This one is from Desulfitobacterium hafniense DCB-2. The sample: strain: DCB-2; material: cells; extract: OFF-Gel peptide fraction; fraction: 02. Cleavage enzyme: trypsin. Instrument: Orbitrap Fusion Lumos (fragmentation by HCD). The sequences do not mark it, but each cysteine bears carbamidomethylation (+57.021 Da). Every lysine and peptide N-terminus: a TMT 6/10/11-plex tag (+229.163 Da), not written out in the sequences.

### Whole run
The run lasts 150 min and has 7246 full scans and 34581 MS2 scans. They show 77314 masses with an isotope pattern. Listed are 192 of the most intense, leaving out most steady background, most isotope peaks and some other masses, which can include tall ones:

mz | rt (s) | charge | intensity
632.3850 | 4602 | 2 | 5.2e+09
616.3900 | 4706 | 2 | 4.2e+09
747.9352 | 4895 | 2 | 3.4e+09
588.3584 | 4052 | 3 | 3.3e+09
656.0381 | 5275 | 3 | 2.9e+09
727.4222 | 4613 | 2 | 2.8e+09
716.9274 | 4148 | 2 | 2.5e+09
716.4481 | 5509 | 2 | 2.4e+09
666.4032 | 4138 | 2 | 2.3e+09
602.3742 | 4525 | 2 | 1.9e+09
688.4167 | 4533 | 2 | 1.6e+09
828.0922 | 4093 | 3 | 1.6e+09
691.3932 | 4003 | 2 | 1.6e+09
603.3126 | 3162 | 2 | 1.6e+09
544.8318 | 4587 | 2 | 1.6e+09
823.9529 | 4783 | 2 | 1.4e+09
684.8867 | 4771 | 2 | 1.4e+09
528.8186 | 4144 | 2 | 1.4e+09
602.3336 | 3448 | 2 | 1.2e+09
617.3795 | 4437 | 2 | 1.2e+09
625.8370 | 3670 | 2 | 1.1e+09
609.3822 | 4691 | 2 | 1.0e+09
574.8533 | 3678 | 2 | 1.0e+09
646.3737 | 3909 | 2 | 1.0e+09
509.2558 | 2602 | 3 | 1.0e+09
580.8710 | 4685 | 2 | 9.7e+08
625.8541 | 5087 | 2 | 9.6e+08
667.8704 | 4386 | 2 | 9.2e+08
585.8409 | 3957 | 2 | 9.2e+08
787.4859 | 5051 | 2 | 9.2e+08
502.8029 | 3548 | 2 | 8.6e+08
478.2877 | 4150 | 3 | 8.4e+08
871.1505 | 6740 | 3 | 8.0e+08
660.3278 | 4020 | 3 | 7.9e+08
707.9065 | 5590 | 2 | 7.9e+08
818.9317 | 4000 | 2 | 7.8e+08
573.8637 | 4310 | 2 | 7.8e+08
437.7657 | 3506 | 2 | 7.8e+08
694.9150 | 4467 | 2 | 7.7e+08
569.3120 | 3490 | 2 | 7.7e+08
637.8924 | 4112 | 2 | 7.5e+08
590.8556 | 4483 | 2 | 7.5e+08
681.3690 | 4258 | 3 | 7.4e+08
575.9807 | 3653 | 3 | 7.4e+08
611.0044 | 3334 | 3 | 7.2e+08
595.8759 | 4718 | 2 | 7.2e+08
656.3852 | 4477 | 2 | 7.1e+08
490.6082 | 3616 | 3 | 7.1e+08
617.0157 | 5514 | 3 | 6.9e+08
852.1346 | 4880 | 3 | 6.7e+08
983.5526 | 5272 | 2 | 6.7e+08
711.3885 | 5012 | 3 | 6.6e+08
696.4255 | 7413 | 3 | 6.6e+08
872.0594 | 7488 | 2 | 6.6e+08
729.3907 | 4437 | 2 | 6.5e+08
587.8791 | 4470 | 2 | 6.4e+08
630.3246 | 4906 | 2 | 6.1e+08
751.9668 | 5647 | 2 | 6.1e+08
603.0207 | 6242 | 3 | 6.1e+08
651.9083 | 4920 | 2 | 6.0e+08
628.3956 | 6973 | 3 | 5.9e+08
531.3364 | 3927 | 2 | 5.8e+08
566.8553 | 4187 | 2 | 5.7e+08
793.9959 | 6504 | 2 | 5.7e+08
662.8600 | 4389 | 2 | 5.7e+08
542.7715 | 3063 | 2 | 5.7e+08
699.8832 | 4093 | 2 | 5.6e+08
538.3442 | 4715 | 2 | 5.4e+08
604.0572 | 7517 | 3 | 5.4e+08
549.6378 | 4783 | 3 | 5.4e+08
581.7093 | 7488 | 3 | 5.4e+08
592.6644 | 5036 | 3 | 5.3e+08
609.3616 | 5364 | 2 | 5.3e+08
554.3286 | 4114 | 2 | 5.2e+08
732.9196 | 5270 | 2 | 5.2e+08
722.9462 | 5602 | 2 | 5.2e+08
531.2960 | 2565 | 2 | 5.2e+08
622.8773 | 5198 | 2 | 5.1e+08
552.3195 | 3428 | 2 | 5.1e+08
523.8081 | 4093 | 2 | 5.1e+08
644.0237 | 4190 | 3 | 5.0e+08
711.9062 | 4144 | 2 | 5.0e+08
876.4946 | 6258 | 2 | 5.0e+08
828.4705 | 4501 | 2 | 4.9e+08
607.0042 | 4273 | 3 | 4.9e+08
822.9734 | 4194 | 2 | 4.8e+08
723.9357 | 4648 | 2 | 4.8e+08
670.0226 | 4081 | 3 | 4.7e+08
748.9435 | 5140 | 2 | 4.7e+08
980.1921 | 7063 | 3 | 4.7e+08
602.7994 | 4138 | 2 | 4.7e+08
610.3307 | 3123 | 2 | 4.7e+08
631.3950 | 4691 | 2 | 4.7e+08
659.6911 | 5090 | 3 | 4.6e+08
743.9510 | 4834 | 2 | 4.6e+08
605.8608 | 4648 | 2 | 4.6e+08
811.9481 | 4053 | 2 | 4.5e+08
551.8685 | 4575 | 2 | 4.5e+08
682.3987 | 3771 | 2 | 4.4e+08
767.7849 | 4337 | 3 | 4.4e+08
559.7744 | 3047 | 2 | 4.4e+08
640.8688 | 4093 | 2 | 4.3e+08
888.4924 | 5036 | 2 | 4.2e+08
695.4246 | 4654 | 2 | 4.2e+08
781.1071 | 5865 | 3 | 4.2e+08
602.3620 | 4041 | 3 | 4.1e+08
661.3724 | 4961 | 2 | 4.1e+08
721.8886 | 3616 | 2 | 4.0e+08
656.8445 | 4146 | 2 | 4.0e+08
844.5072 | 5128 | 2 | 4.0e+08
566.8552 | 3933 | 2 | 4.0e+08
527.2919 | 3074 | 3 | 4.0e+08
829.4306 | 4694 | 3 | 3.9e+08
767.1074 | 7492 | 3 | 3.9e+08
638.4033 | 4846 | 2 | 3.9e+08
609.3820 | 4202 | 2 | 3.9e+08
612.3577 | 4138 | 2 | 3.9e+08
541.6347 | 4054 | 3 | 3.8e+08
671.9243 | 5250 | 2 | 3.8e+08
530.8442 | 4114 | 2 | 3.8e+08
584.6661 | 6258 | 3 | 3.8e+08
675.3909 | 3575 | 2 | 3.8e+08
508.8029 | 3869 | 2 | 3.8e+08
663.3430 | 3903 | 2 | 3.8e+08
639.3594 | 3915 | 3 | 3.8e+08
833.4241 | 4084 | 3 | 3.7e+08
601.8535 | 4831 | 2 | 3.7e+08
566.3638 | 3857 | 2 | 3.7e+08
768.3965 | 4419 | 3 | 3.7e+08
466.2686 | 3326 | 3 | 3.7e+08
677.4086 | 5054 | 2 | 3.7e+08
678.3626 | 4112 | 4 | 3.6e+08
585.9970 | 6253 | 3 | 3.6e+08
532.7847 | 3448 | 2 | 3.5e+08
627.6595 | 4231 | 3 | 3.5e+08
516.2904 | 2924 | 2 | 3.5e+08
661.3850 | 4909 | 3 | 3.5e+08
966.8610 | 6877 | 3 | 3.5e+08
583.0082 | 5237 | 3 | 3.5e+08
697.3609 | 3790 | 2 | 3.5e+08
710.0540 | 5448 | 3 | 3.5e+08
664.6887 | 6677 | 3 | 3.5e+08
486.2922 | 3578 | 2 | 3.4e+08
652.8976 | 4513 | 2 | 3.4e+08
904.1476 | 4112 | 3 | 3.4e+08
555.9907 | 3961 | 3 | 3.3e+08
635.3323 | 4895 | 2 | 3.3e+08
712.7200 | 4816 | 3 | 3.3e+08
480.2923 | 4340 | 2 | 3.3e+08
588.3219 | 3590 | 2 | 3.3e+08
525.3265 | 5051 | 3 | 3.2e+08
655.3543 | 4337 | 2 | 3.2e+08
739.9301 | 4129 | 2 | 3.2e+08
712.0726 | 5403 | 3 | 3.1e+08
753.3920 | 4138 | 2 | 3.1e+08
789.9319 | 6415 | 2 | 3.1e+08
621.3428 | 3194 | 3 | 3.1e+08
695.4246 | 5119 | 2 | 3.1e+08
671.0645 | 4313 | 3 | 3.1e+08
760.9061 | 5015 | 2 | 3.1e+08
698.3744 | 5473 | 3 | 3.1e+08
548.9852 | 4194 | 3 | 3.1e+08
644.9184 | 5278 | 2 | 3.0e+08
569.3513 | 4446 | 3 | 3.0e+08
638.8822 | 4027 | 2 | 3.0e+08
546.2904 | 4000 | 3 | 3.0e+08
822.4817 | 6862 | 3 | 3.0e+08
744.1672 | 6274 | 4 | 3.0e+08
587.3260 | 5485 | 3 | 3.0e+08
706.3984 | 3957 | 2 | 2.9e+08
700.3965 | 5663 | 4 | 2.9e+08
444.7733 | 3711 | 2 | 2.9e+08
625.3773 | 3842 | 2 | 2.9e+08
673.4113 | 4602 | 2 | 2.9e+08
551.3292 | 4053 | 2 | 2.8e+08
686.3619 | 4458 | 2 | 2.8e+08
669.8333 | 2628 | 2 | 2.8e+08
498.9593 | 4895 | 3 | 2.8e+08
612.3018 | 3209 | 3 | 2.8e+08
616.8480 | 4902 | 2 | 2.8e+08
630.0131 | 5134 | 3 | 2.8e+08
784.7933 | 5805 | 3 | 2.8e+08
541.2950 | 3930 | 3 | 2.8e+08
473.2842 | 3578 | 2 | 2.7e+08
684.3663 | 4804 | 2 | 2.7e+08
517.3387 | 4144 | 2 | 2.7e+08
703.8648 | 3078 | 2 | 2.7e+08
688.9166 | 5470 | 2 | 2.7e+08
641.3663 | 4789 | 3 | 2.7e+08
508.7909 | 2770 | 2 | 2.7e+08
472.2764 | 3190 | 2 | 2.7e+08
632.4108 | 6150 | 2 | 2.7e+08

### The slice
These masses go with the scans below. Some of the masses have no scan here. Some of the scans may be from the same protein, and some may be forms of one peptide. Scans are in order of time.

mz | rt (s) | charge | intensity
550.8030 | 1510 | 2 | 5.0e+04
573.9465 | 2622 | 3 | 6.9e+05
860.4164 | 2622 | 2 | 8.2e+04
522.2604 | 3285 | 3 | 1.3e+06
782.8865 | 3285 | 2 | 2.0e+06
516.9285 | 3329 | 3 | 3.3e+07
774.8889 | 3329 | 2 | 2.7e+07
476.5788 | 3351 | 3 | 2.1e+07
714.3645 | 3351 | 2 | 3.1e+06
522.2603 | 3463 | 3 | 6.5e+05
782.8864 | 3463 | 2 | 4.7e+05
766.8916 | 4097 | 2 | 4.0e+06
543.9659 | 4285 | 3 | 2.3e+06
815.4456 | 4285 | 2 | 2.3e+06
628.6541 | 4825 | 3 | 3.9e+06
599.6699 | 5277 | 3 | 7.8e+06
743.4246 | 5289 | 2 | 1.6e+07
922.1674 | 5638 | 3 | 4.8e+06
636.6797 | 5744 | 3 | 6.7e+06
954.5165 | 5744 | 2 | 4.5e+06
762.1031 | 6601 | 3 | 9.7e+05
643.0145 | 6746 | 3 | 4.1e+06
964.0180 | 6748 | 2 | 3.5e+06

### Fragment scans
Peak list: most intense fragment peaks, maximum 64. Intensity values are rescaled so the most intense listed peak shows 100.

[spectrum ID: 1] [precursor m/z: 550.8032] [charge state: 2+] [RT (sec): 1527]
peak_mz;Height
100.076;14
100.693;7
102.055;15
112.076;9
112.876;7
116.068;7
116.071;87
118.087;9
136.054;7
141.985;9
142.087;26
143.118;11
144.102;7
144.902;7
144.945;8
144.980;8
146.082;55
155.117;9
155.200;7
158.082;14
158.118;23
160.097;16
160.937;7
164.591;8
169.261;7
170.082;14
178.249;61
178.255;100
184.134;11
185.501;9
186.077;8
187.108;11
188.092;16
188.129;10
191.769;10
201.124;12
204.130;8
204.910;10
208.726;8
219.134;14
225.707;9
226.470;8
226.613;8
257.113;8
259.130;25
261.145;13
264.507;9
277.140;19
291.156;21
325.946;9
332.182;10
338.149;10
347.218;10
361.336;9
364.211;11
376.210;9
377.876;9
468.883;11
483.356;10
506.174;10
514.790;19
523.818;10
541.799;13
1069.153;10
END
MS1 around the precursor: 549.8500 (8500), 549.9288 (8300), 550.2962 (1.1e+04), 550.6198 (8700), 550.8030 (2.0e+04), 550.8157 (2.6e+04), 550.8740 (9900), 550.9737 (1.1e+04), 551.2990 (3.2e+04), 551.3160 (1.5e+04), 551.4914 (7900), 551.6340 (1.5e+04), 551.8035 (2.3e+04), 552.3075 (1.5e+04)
Fragment matches: no ion series assigned
Sequences that fit: no peptide assigned

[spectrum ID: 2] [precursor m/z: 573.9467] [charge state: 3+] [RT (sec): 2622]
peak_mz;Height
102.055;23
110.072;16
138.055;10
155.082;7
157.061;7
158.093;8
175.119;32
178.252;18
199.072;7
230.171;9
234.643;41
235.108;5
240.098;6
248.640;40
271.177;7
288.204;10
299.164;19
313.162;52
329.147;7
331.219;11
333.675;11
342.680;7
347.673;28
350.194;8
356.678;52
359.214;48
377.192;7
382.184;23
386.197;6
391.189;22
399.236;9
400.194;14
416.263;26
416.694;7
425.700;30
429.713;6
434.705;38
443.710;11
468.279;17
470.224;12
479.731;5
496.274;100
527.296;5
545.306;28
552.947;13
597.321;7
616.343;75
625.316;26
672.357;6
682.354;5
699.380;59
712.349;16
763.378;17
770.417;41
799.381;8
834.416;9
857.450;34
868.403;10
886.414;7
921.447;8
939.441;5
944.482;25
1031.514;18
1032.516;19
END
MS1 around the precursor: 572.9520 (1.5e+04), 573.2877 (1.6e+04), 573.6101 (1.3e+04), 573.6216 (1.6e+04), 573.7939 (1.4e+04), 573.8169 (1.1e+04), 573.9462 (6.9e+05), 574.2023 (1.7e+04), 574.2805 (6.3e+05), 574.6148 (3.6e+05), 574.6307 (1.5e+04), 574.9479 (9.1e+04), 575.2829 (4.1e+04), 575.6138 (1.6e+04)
Fragment matches:
- imm E, 102.055
- imm H, 110.072
- y1-NH3, 158.093
- y1, 175.119
- tag ion, 230.171
- b2^2, 248.640
- y2-NH3, 271.177
- y2, 288.204
- b3^2, 313.162
- int. AEQ, 329.147
- a1, 331.219
- b4-H2O^2, 347.673
- b4^2, 356.678
- b1, 359.214
- b5-H2O^2, 391.189
- y3-NH3, 399.236
- b5^2, 400.194
- y3, 416.263
- b6-H2O^2, 434.705
- b6^2, 443.710
- a2, 468.279
- b7-H2O^2, 470.224
- b2, 496.274
- y4-H2O, 527.296
- y4, 545.306
- a3, 597.321
- y5, 616.343
- b3, 625.316
- y6-CH4SO, 699.380
- b4, 712.349
- y6, 763.378
- y7-CH4SO, 770.417
- b5, 799.381
- y7, 834.416
- y8-CH4SO, 857.450
- b6-H2O, 868.403
- b6, 886.414
- y8, 921.447
- b7-H2O, 939.441
- y9-CH4SO, 944.482
- y10-CH4SO, 1031.514
- y10-CH4SO iso1, 1032.516
Sequences that fit:
- Q(+0.98)HESSSAM(+15.99)AEQLR, probability 0.99

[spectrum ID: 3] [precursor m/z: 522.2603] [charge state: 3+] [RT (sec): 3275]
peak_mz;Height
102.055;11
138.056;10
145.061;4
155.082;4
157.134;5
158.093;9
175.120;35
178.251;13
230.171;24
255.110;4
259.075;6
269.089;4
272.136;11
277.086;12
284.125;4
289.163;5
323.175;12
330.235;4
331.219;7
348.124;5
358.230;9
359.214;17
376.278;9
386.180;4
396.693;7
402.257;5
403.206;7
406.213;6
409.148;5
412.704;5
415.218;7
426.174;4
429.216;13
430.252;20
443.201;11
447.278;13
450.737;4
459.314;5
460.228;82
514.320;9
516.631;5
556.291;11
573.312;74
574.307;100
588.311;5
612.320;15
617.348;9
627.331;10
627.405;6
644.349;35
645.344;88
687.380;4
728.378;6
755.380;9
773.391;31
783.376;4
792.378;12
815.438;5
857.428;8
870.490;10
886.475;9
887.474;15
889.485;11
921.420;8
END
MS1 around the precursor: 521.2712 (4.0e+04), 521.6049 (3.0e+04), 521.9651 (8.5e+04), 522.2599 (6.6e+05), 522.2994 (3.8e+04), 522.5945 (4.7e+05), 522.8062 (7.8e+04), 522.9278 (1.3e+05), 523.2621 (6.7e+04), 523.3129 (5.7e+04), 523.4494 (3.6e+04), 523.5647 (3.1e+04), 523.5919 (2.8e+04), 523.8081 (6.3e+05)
Fragment matches:
- imm E, 102.055
- y1-NH3, 158.093
- y1, 175.120
- tag ion, 230.171
- y2-NH3, 272.136
- y2, 289.163
- a1, 331.219
- b1, 359.214
- y3-NH3, 386.180
- a2, 402.257
- y3, 403.206
- b2, 430.252
- y4-NH3, 443.201
- y4, 460.228
- y5-NH3, 556.291
- y5, 573.312
- b4-NH3, 612.320
- y6, 644.349
- y7-H2O, 755.380
- y7, 773.391
- b5, 792.378
- b6, 921.420
Sequences that fit:
- EAQAM(+31.99)EALGNNR, probability 0.90

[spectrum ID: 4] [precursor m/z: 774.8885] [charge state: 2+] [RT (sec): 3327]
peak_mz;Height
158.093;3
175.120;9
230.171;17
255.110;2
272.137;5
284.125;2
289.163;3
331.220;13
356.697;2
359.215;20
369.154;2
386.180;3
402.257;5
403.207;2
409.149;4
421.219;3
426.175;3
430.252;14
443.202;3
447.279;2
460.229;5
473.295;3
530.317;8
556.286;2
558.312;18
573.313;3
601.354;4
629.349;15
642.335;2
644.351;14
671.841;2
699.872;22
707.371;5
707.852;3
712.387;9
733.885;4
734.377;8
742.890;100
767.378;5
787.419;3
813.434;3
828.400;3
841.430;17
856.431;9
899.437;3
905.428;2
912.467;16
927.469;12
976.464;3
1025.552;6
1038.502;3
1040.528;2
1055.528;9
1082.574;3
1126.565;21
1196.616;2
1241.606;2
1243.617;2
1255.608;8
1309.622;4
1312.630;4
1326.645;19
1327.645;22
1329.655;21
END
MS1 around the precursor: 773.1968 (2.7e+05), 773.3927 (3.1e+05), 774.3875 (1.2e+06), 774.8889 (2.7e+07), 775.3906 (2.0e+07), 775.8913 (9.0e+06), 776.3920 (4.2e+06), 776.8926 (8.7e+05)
Against scan 3, the neutral mass is about 16.00 Da lighter. Recurring here: that scan's b1, b2, y1, y2, y3, y4, y5 and y6. Moved by the same mass: that scan's b6 to 905.428.
Fragment matches:
- y1-NH3, 158.093
- y1, 175.120
- tag ion, 230.171
- y2-NH3, 272.137
- y2, 289.163
- a1, 331.220
- b1, 359.215
- y3-NH3, 386.180
- a2, 402.257
- y3, 403.207
- b2, 430.252
- y4-NH3, 443.202
- y4, 460.229
- a3, 530.317
- y5-NH3, 556.286
- b3, 558.312
- y5, 573.313
- a4, 601.354
- b4, 629.349
- y6, 644.351
- b5-CH4SO, 712.387
- precursor-CH4SO^2, 742.890
- b6-CH4SO, 841.430
- y8-CH4SO, 856.431
- b6, 905.428
- b7-CH4SO, 912.467
- y9-CH4SO, 927.469
- b7, 976.464
- b8-CH4SO, 1025.552
- y10-CH4SO, 1055.528
- b9-CH4SO, 1082.574
- y11-CH4SO, 1126.565
- b10-CH4SO, 1196.616
Sequences that fit:
- EAQAM(+15.99)EALGNNR, probability 0.99

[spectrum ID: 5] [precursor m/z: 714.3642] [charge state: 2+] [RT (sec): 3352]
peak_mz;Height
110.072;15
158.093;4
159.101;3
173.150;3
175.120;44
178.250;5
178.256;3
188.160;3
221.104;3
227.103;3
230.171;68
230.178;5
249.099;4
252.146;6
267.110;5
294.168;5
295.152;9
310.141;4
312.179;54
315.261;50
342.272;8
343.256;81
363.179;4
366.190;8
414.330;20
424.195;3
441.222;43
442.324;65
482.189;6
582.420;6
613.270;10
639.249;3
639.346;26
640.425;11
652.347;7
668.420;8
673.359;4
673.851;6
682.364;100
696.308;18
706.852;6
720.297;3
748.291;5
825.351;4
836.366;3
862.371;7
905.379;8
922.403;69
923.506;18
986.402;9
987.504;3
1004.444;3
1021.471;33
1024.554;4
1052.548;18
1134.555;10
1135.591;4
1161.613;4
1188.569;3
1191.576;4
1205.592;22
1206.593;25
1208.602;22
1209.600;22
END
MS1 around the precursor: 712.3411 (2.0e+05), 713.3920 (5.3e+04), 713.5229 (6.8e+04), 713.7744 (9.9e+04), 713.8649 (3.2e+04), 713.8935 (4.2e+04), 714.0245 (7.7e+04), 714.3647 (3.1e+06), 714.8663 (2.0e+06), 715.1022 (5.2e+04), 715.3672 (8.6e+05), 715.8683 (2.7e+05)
Fragment matches:
- imm H, 110.072
- y1-NH3, 158.093
- y1, 175.120
- int. PE, 227.103
- tag ion, 230.171
- int. EH-H2O, 249.099
- int. EH, 267.110
- y2-H2O, 294.168
- y2-NH3, 295.152
- y2, 312.179
- a1, 315.261
- b1, 343.256
- a2, 414.330
- y3-NH3, 424.195
- y3, 441.222
- b2, 442.324
- y5, 613.270
- a4, 640.425
- b4, 668.420
- precursor-CH4SO^2, 682.364
- y6-CH4SO, 696.308
- y7-CH4SO, 825.351
- y8-CH4SO, 922.403
- b7-CH4SO, 923.506
- y8, 986.402
- b7, 987.504
- y9-CH4SO, 1021.471
- b8-CH4SO, 1052.548
Sequences that fit:
- IVPEM(+15.99)GDEHR, probability 0.99

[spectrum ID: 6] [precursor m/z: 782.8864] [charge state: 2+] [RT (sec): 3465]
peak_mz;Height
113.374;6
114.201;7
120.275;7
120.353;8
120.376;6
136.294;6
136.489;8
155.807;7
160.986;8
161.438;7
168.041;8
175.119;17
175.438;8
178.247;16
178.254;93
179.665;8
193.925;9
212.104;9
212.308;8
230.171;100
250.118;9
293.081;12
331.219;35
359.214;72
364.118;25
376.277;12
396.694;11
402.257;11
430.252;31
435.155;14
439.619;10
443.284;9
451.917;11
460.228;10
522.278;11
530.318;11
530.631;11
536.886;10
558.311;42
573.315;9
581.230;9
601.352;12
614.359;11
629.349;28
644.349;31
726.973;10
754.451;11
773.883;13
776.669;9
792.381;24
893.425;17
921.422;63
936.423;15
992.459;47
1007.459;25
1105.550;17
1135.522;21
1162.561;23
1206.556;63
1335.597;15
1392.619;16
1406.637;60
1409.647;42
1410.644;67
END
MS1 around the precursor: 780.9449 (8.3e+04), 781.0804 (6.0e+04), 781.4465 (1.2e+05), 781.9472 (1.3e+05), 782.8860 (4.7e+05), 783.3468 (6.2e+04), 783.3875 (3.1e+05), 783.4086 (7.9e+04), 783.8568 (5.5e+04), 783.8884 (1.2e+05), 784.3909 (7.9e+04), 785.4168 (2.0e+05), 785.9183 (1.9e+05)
The same neutral mass as scan 3, at another charge, but 3 min later. The peaks in common include that scan's b1, b2, b5, b6, y1, y4, y5 and y6.
Fragment matches:
- y1, 175.119
- tag ion, 230.171
- int. M(+31.99)E, 293.081
- a1, 331.219
- b1, 359.214
- int. AM(+31.99)E, 364.118
- a2, 402.257
- b2, 430.252
- int. AM(+31.99)EA, 435.155
- y4, 460.228
- a3, 530.318
- b3, 558.311
- y5, 573.315
- a4, 601.352
- b4, 629.349
- y6, 644.349
- precursor-H2O^2, 773.883
- b5, 792.381
- a6, 893.425
- b6, 921.422
- y8, 936.423
- b7, 992.459
- y9, 1007.459
- b8, 1105.550
- y10, 1135.522
- b9, 1162.561
- y11, 1206.556
Sequences that fit:
- EAQAM(+31.99)EALGNNR, probability 0.90

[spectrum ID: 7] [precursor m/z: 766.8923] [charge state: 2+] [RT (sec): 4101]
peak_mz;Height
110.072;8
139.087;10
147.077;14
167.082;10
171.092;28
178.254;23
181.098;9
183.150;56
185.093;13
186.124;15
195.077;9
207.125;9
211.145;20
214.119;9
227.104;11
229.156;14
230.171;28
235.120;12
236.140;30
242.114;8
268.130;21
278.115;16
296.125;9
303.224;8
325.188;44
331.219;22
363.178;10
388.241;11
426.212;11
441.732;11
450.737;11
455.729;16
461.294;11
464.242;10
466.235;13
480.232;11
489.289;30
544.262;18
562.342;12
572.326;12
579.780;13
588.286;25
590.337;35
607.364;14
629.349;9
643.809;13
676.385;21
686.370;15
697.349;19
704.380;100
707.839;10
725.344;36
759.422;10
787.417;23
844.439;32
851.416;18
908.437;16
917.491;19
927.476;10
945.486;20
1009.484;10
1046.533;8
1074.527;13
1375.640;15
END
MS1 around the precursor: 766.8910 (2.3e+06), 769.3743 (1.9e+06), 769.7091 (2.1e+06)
Fragment matches:
- tag ion, 230.171
- a1, 331.219
- b4, 629.349
Sequences that fit:
- EAQAMEALGNNR, probability 0.60

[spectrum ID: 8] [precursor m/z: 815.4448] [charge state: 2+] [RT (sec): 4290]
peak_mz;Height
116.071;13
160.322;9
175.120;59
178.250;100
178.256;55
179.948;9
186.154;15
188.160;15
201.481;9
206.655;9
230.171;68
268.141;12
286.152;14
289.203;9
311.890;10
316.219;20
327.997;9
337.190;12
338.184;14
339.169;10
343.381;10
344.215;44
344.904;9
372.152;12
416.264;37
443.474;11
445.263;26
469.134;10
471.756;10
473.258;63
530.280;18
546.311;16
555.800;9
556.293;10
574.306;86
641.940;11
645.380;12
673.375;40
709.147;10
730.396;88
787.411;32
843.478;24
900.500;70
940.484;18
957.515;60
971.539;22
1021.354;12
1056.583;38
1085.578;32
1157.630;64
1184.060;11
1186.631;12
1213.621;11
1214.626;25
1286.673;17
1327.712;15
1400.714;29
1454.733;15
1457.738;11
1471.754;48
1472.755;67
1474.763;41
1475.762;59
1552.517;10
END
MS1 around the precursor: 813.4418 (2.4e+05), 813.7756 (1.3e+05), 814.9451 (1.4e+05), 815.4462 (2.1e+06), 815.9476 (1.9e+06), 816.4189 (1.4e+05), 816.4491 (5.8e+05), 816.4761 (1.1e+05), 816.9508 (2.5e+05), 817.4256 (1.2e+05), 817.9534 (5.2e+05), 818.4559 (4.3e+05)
Fragment matches:
- y1, 175.120
- tag ion, 230.171
- y2-NH3, 286.152
- a1, 316.219
- b1, 344.215
- int. GANE, 372.152
- y3, 416.264
- a2, 445.263
- b2, 473.258
- a3, 546.311
- b3-H2O, 556.293
- b3, 574.306
- a4, 645.380
- b4, 673.375
- b5, 730.396
- y7, 787.411
- b6, 843.478
- b7, 900.500
- y9-NH3, 940.484
- y9, 957.515
- b8, 971.539
- y10, 1056.583
- b9, 1085.578
- y11, 1157.630
- a10, 1186.631
- b10, 1214.626
- y12, 1286.673
- b11, 1327.712
Sequences that fit:
- NETVGLGANELQR, probability 0.99

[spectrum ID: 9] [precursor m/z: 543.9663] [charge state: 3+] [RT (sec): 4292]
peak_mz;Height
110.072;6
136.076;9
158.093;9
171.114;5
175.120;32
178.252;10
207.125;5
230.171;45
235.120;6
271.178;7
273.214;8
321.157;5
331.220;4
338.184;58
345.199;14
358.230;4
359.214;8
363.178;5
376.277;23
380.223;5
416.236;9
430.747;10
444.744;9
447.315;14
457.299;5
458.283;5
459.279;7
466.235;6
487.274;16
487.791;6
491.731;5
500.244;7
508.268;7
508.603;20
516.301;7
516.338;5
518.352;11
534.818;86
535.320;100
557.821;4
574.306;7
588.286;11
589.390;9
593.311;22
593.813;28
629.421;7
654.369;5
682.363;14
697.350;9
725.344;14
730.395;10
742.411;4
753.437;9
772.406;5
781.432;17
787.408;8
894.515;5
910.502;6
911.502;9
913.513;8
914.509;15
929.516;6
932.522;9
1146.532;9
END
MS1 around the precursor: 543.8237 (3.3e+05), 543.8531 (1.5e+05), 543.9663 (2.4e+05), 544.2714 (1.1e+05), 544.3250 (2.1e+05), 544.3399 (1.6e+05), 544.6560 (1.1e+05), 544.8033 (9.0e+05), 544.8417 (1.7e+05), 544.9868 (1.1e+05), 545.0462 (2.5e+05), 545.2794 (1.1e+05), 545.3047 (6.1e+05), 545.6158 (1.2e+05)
The same neutral mass as scan 8, at another charge and at about the same time. Recurring here: scan 8's b3, b5, y1 and y7.
Fragment matches:
- y1-NH3, 158.093
- y1, 175.120
- tag ion, 230.171
- b3, 574.306
- b5, 730.395
- y7, 787.408
Sequences that fit:
- NETVGLGANELQR, probability 0.90

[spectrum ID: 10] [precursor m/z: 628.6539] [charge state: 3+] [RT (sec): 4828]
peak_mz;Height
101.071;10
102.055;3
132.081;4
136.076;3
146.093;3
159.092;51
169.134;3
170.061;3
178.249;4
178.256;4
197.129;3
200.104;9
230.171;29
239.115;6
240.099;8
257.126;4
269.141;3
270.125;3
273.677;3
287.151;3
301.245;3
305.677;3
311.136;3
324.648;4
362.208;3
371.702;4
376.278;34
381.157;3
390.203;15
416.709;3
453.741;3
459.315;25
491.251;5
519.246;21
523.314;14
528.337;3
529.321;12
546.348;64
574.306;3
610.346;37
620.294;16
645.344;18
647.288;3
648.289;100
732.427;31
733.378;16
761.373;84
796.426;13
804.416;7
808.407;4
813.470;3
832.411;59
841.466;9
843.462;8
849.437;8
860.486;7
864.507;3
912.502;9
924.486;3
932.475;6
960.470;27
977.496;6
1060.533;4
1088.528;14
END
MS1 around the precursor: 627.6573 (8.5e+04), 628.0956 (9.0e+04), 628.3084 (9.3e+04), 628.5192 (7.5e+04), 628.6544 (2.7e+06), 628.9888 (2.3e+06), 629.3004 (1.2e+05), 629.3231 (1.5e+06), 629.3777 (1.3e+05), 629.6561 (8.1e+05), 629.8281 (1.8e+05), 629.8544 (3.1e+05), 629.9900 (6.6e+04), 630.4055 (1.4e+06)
Fragment matches:
- imm Q, 101.071
- imm E, 102.055
- imm W, 159.092
- int. AQ, 200.104
- tag ion, 230.171
- int. QQ, 257.126
- y3-CH4SO^2, 273.677
- y3^2, 305.677
- a1, 362.208
- y1, 376.278
- b1, 390.203
- y5-H2O^2, 453.741
- y2-CH4SO, 459.315
- a2, 491.251
- b2, 519.246
- y2, 523.314
- y3-CH4SO, 546.348
- y3, 610.346
- a3, 620.294
- b3, 648.289
- y4-CH4SO, 732.427
- a4, 733.378
- b4, 761.373
- y4, 796.426
- a5, 804.416
- b5, 832.411
- y5-CH4SO, 860.486
- y5, 924.486
- a6, 932.475
- b6, 960.470
- a7, 1060.533
- b7, 1088.528
Sequences that fit:
- CEELAQQWSM(+15.99)K, probability 0.99

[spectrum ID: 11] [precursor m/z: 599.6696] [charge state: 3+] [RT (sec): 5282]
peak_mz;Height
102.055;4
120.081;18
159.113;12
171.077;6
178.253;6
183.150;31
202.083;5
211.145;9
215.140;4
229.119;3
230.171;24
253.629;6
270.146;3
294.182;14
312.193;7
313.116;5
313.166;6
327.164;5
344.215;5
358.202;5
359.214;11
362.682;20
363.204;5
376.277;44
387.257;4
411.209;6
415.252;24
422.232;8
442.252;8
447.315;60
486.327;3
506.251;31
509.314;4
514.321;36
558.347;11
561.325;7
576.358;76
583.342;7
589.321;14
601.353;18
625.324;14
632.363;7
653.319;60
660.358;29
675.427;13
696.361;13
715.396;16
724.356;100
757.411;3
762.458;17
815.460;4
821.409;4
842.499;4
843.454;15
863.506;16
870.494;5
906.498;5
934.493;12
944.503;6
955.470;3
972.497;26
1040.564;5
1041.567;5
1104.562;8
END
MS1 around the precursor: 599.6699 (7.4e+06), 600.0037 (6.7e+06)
Fragment matches:
- imm E, 102.055
- imm F, 120.081
- int. PI-CO, 183.150
- int. PI, 211.145
- int. IT, 215.140
- int. VE, 229.119
- tag ion, 230.171
- int. PIT-H2O, 294.182
- int. PIT, 312.193
- b1, 359.214
- y1, 376.277
- b2-CH4SO, 442.252
- y2, 447.315
- b2, 506.251
- y3-H2O, 558.347
- y3, 576.358
- b3-CH4SO, 589.321
- a3, 625.324
- b3, 653.319
- b4-CH4SO, 660.358
- y4, 675.427
- a4, 696.361
- b4, 724.356
- b5-CH4SO, 757.411
- y5, 762.458
- b5, 821.409
- y6, 863.506
- b6-CH4SO, 870.494
- a6, 906.498
- b6, 934.493
- b8-H2O, 1104.562
Sequences that fit:
- EM(+15.99)FAPITSVEAK, probability 0.99

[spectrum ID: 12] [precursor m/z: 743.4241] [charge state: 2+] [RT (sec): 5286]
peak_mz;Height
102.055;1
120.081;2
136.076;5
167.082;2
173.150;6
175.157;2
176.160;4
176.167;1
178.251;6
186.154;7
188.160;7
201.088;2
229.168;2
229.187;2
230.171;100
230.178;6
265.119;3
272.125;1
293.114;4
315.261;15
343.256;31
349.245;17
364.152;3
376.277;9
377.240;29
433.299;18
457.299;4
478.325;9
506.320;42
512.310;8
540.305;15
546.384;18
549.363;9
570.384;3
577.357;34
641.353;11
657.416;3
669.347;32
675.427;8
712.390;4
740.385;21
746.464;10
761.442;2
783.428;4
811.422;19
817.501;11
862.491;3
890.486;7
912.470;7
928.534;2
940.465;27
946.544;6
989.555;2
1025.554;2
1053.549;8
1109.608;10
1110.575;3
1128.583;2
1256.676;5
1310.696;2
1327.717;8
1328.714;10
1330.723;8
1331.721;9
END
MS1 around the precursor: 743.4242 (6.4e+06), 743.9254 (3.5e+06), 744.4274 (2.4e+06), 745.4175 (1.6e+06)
Fragment matches:
- imm E, 102.055
- imm F, 120.081
- imm Y, 136.076
- int. EA, 201.088
- tag ion, 230.171
- int. YE-CO, 265.119
- int. EAA, 272.125
- int. YE, 293.114
- a1, 349.245
- int. YEA, 364.152
- y1, 376.277
- b1, 377.240
- y2, 433.299
- a2, 512.310
- b2, 540.305
- y3, 546.384
- a3, 641.353
- y4-H2O, 657.416
- b3, 669.347
- y4, 675.427
- a4, 712.390
- b4, 740.385
- y5, 746.464
- a5, 783.428
- b5, 811.422
- y6, 817.501
- a6, 912.470
- y7-H2O, 928.534
- b6, 940.465
- y7, 946.544
- a7, 1025.554
- b7, 1053.549
- y8, 1109.608
- b8, 1110.575
Sequences that fit:
- FYEAAELGK, probability 0.99

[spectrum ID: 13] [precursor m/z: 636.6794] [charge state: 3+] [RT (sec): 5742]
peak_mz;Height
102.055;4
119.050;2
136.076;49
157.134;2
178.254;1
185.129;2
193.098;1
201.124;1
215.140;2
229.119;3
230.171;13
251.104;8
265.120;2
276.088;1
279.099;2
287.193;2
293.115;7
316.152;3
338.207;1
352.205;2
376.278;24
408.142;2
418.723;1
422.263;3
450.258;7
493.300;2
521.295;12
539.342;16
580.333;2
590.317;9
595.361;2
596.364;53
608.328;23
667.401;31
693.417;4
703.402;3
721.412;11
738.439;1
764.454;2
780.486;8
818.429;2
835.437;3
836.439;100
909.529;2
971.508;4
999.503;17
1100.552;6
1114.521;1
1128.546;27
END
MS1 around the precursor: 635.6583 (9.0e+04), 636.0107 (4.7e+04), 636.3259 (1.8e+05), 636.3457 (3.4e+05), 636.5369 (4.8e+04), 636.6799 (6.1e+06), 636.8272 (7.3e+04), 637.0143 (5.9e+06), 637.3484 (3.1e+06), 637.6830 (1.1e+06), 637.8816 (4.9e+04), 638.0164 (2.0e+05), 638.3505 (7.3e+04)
Fragment matches:
- imm E, 102.055
- imm Y, 136.076
- int. LA-CO, 157.134
- int. LA, 185.129
- int. SL, 201.124
- int. LD, 229.119
- tag ion, 230.171
- int. DY-CO, 251.104
- int. YE-CO, 265.120
- int. DY, 279.099
- b1, 287.193
- int. YE, 293.115
- int. SLD, 316.152
- y1, 376.278
- int. DYE, 408.142
- a2, 422.263
- b2, 450.258
- a3, 493.300
- b3, 521.295
- y2, 539.342
- a4, 580.333
- b4-H2O, 590.317
- y3, 596.364
- b4, 608.328
- y4, 667.401
- a5, 693.417
- b5-H2O, 703.402
- b5, 721.412
- y5, 780.486
- b6-H2O, 818.429
- b6, 836.439
- y6, 909.529
- a7, 971.508
- b7, 999.503
- a8, 1100.552
- b8, 1128.546
Sequences that fit:
- GYASLDYELAGYK, probability 0.99

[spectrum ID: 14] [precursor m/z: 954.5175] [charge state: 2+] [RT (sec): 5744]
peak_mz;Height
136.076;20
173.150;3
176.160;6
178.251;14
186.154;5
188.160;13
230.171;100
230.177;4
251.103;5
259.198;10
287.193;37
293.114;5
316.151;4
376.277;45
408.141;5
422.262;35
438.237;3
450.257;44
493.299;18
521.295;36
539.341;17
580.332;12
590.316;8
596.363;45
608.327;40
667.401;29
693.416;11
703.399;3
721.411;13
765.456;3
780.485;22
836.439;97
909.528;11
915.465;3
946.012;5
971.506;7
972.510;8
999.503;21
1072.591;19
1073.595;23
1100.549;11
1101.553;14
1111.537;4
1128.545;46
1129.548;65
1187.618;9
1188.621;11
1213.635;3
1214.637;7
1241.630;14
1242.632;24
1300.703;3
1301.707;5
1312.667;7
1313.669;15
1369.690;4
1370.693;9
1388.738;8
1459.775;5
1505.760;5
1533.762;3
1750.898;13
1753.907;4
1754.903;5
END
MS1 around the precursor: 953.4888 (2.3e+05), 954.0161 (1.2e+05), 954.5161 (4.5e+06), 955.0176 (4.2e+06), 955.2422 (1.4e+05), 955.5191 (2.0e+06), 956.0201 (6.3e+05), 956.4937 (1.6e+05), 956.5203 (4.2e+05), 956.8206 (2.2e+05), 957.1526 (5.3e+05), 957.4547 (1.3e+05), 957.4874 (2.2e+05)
The same neutral mass as scan 13, at another charge and at about the same time. Recurring here: that scan's b7, b8, y1, y2, y3, y4, y5 and y6.
Fragment matches:
- imm Y, 136.076
- tag ion, 230.171
- a1, 259.198
- b1, 287.193
- int. YE, 293.114
- int. SLD, 316.151
- y1, 376.277
- int. DYE, 408.141
- a2, 422.262
- b2, 450.257
- a3, 493.299
- b3, 521.295
- y2, 539.341
- a4, 580.332
- b4-H2O, 590.316
- y3, 596.363
- b4, 608.327
- y4, 667.401
- a5, 693.416
- b5-H2O, 703.399
- b5, 721.411
- y5, 780.485
- b6, 836.439
- y6, 909.528
- a7, 971.506
- a7 iso1, 972.510
- b7, 999.503
- y7, 1072.591
- y7 iso1, 1073.595
- a8, 1100.549
- a8 iso1, 1101.553
- b8, 1128.545
- y8, 1187.618
- y8 iso1, 1188.621
- a9, 1213.635
- b9, 1241.630
- y9, 1300.703
- y9 iso1, 1301.707
- b10, 1312.667
- b11, 1369.690
Sequences that fit:
- GYASLDYELAGYK, probability 0.99

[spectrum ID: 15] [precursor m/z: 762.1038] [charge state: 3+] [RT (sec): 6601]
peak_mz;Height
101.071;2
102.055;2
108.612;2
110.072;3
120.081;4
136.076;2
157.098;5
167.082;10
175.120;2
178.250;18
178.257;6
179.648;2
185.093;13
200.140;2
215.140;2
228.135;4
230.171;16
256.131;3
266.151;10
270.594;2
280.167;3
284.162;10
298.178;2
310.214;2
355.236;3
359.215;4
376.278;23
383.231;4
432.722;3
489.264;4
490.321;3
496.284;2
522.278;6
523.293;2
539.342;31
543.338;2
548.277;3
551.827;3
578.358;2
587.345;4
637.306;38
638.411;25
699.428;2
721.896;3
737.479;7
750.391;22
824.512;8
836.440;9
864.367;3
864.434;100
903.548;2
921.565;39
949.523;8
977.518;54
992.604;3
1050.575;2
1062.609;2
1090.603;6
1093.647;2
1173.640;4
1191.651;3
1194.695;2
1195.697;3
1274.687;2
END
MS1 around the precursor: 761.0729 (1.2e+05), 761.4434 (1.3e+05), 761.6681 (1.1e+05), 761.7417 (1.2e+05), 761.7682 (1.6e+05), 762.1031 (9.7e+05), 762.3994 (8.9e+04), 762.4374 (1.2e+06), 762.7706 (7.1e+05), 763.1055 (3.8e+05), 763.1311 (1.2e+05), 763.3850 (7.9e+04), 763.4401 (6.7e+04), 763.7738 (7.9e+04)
Fragment matches:
- imm E, 102.055
- imm Y, 136.076
- int. PS-CO, 157.098
- int. PS-H2O, 167.082
- int. PS, 185.093
- int. LN-CO, 200.140
- int. IT, 215.140
- int. LN, 228.135
- tag ion, 230.171
- int. APS, 256.131
- int. PSV-H2O, 266.151
- int. PSV, 284.162
- b1, 359.215
- y1, 376.278
- int. PSVV, 383.231
- b2, 522.278
- y2, 539.342
- b3, 637.306
- y3, 638.411
- y4, 737.479
- b4, 750.391
- y5, 824.512
- a5, 836.440
- b5, 864.434
- y6-H2O, 903.548
- y6, 921.565
- a6, 949.523
- b6, 977.518
- y7, 992.604
- a7, 1062.609
- b7, 1090.603
- y8, 1093.647
- b8-H2O, 1173.640
- b8, 1191.651
- y9, 1194.695
- y9 iso1, 1195.697
- b9-H2O, 1274.687
Sequences that fit:
- EYDLNLITTAPSVVYK, probability 0.99

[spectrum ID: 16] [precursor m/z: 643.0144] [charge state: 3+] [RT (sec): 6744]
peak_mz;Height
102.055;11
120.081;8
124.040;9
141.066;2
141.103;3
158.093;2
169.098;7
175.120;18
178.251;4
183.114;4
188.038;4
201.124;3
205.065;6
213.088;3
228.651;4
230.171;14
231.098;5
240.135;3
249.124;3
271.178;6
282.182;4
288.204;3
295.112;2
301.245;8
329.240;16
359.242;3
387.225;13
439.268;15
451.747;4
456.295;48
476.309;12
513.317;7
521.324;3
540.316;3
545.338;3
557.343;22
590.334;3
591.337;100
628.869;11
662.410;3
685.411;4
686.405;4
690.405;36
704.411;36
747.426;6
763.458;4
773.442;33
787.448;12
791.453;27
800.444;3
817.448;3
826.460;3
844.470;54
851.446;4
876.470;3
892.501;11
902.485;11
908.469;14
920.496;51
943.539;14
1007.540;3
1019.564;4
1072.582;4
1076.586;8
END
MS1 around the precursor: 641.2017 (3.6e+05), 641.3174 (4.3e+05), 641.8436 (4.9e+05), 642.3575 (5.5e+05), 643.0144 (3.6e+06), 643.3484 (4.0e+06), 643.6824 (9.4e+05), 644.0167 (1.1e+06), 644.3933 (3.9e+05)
Fragment matches:
- imm E, 102.055
- imm F, 120.081
- int. PA-CO, 141.103
- y1-NH3, 158.093
- int. PA, 169.098
- y1, 175.120
- int. VT-H2O, 183.114
- int. VT, 201.124
- int. GM(+15.99), 205.065
- int. TE-H2O, 213.088
- y4^2, 228.651
- tag ion, 230.171
- int. TE, 231.098
- int. FT, 249.124
- y2-NH3, 271.178
- int. PAL, 282.182
- y2, 288.204
- int. M(+15.99)F, 295.112
- a1, 301.245
- b1, 329.240
- y3, 359.242
- y4-NH3, 439.268
- y4, 456.295
- b2, 476.309
- y5-NH3, 540.316
- y5, 557.343
- b3, 591.337
- a4, 662.410
- y6-H2O, 686.405
- b4, 690.405
- y6, 704.411
- a5, 763.458
- b5-H2O, 773.442
- y7-CH4SO, 787.448
- b5, 791.453
- y8-CH4SO, 844.470
- y7, 851.446
- a6, 892.501
- b6-H2O, 902.485
- y8, 908.469
- b6, 920.496
- y9-CH4SO, 943.539
- y9, 1007.540
- b7, 1019.564
- y10-CH4SO, 1072.582
- b8, 1076.586
Sequences that fit:
- VFDVTEVGM(+15.99)FTPALR, probability 0.99

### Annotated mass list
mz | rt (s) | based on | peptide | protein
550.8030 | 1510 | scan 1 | not assigned | -
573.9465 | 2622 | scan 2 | Q(+0.98)HESSSAM(+15.99)AEQLR | Phage shock protein A, PspA (B8G2I5)
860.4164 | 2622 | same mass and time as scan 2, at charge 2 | Q(+0.98)HESSSAM(+15.99)AEQLR | Phage shock protein A, PspA (B8G2I5)
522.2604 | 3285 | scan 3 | EAQAM(+31.99)EALGNNR | Phage shock protein A, PspA (B8G2I5)
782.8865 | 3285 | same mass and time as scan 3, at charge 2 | EAQAM(+31.99)EALGNNR | Phage shock protein A, PspA (B8G2I5)
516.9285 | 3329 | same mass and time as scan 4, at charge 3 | EAQAM(+15.99)EALGNNR | Phage shock protein A, PspA (B8G2I5)
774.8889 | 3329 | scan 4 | EAQAM(+15.99)EALGNNR | Phage shock protein A, PspA (B8G2I5)
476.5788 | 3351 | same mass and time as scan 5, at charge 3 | IVPEM(+15.99)GDEHR | Type I-B CRISPR-associated protein Cas8b/Csh1 (B8FSG5)
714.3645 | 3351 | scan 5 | IVPEM(+15.99)GDEHR | Type I-B CRISPR-associated protein Cas8b/Csh1 (B8FSG5)
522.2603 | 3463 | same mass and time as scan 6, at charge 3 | EAQAM(+31.99)EALGNNR | Phage shock protein A, PspA (B8G2I5)
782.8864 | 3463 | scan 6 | EAQAM(+31.99)EALGNNR | Phage shock protein A, PspA (B8G2I5)
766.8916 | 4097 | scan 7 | EAQAMEALGNNR (uncertain) | Phage shock protein A, PspA (B8G2I5), if the peptide is right
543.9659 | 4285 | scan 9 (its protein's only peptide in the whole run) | NETVGLGANELQR | Uncharacterized protein (B8G2B4) (rests on one peptide)
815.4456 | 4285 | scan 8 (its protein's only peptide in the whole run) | NETVGLGANELQR | Uncharacterized protein (B8G2B4) (rests on one peptide)
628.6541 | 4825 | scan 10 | CEELAQQWSM(+15.99)K | Type I-B CRISPR-associated protein Cas8b/Csh1 (B8FSG5)
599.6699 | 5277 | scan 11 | EM(+15.99)FAPITSVEAK | Type I-B CRISPR-associated protein Cas8b/Csh1 (B8FSG5)
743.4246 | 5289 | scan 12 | FYEAAELGK | Type I-B CRISPR-associated protein Cas8b/Csh1 (B8FSG5)
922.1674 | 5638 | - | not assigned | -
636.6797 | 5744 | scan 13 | GYASLDYELAGYK | lepA
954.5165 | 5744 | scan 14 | GYASLDYELAGYK | lepA
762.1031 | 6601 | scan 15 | EYDLNLITTAPSVVYK | lepA
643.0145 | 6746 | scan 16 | VFDVTEVGM(+15.99)FTPALR | lepA
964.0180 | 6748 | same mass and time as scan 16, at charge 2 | VFDVTEVGM(+15.99)FTPALR | lepA

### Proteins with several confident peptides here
- Scans 2, 3, 4 and 6: 2 peptides of Phage shock protein A, PspA (Dhaf_3317, B8G2I5). These scans cover residues 72-83 and 107-119 of its 222 residues. Scan 7 may belong here too.
- Scans 5, 10, 11 and 12: 4 peptides of Type I-B CRISPR-associated protein Cas8b/Csh1 (Dhaf_3939, B8FSG5). These scans cover residues 222-230, 309-320, 379-388 and 608-618 of its 685 residues.
- Scans 13, 14, 15 and 16: 3 peptides of Elongation factor 4 (lepA, B8FUP2). These scans cover residues 235-249, 362-377 and 469-481 of its 601 residues.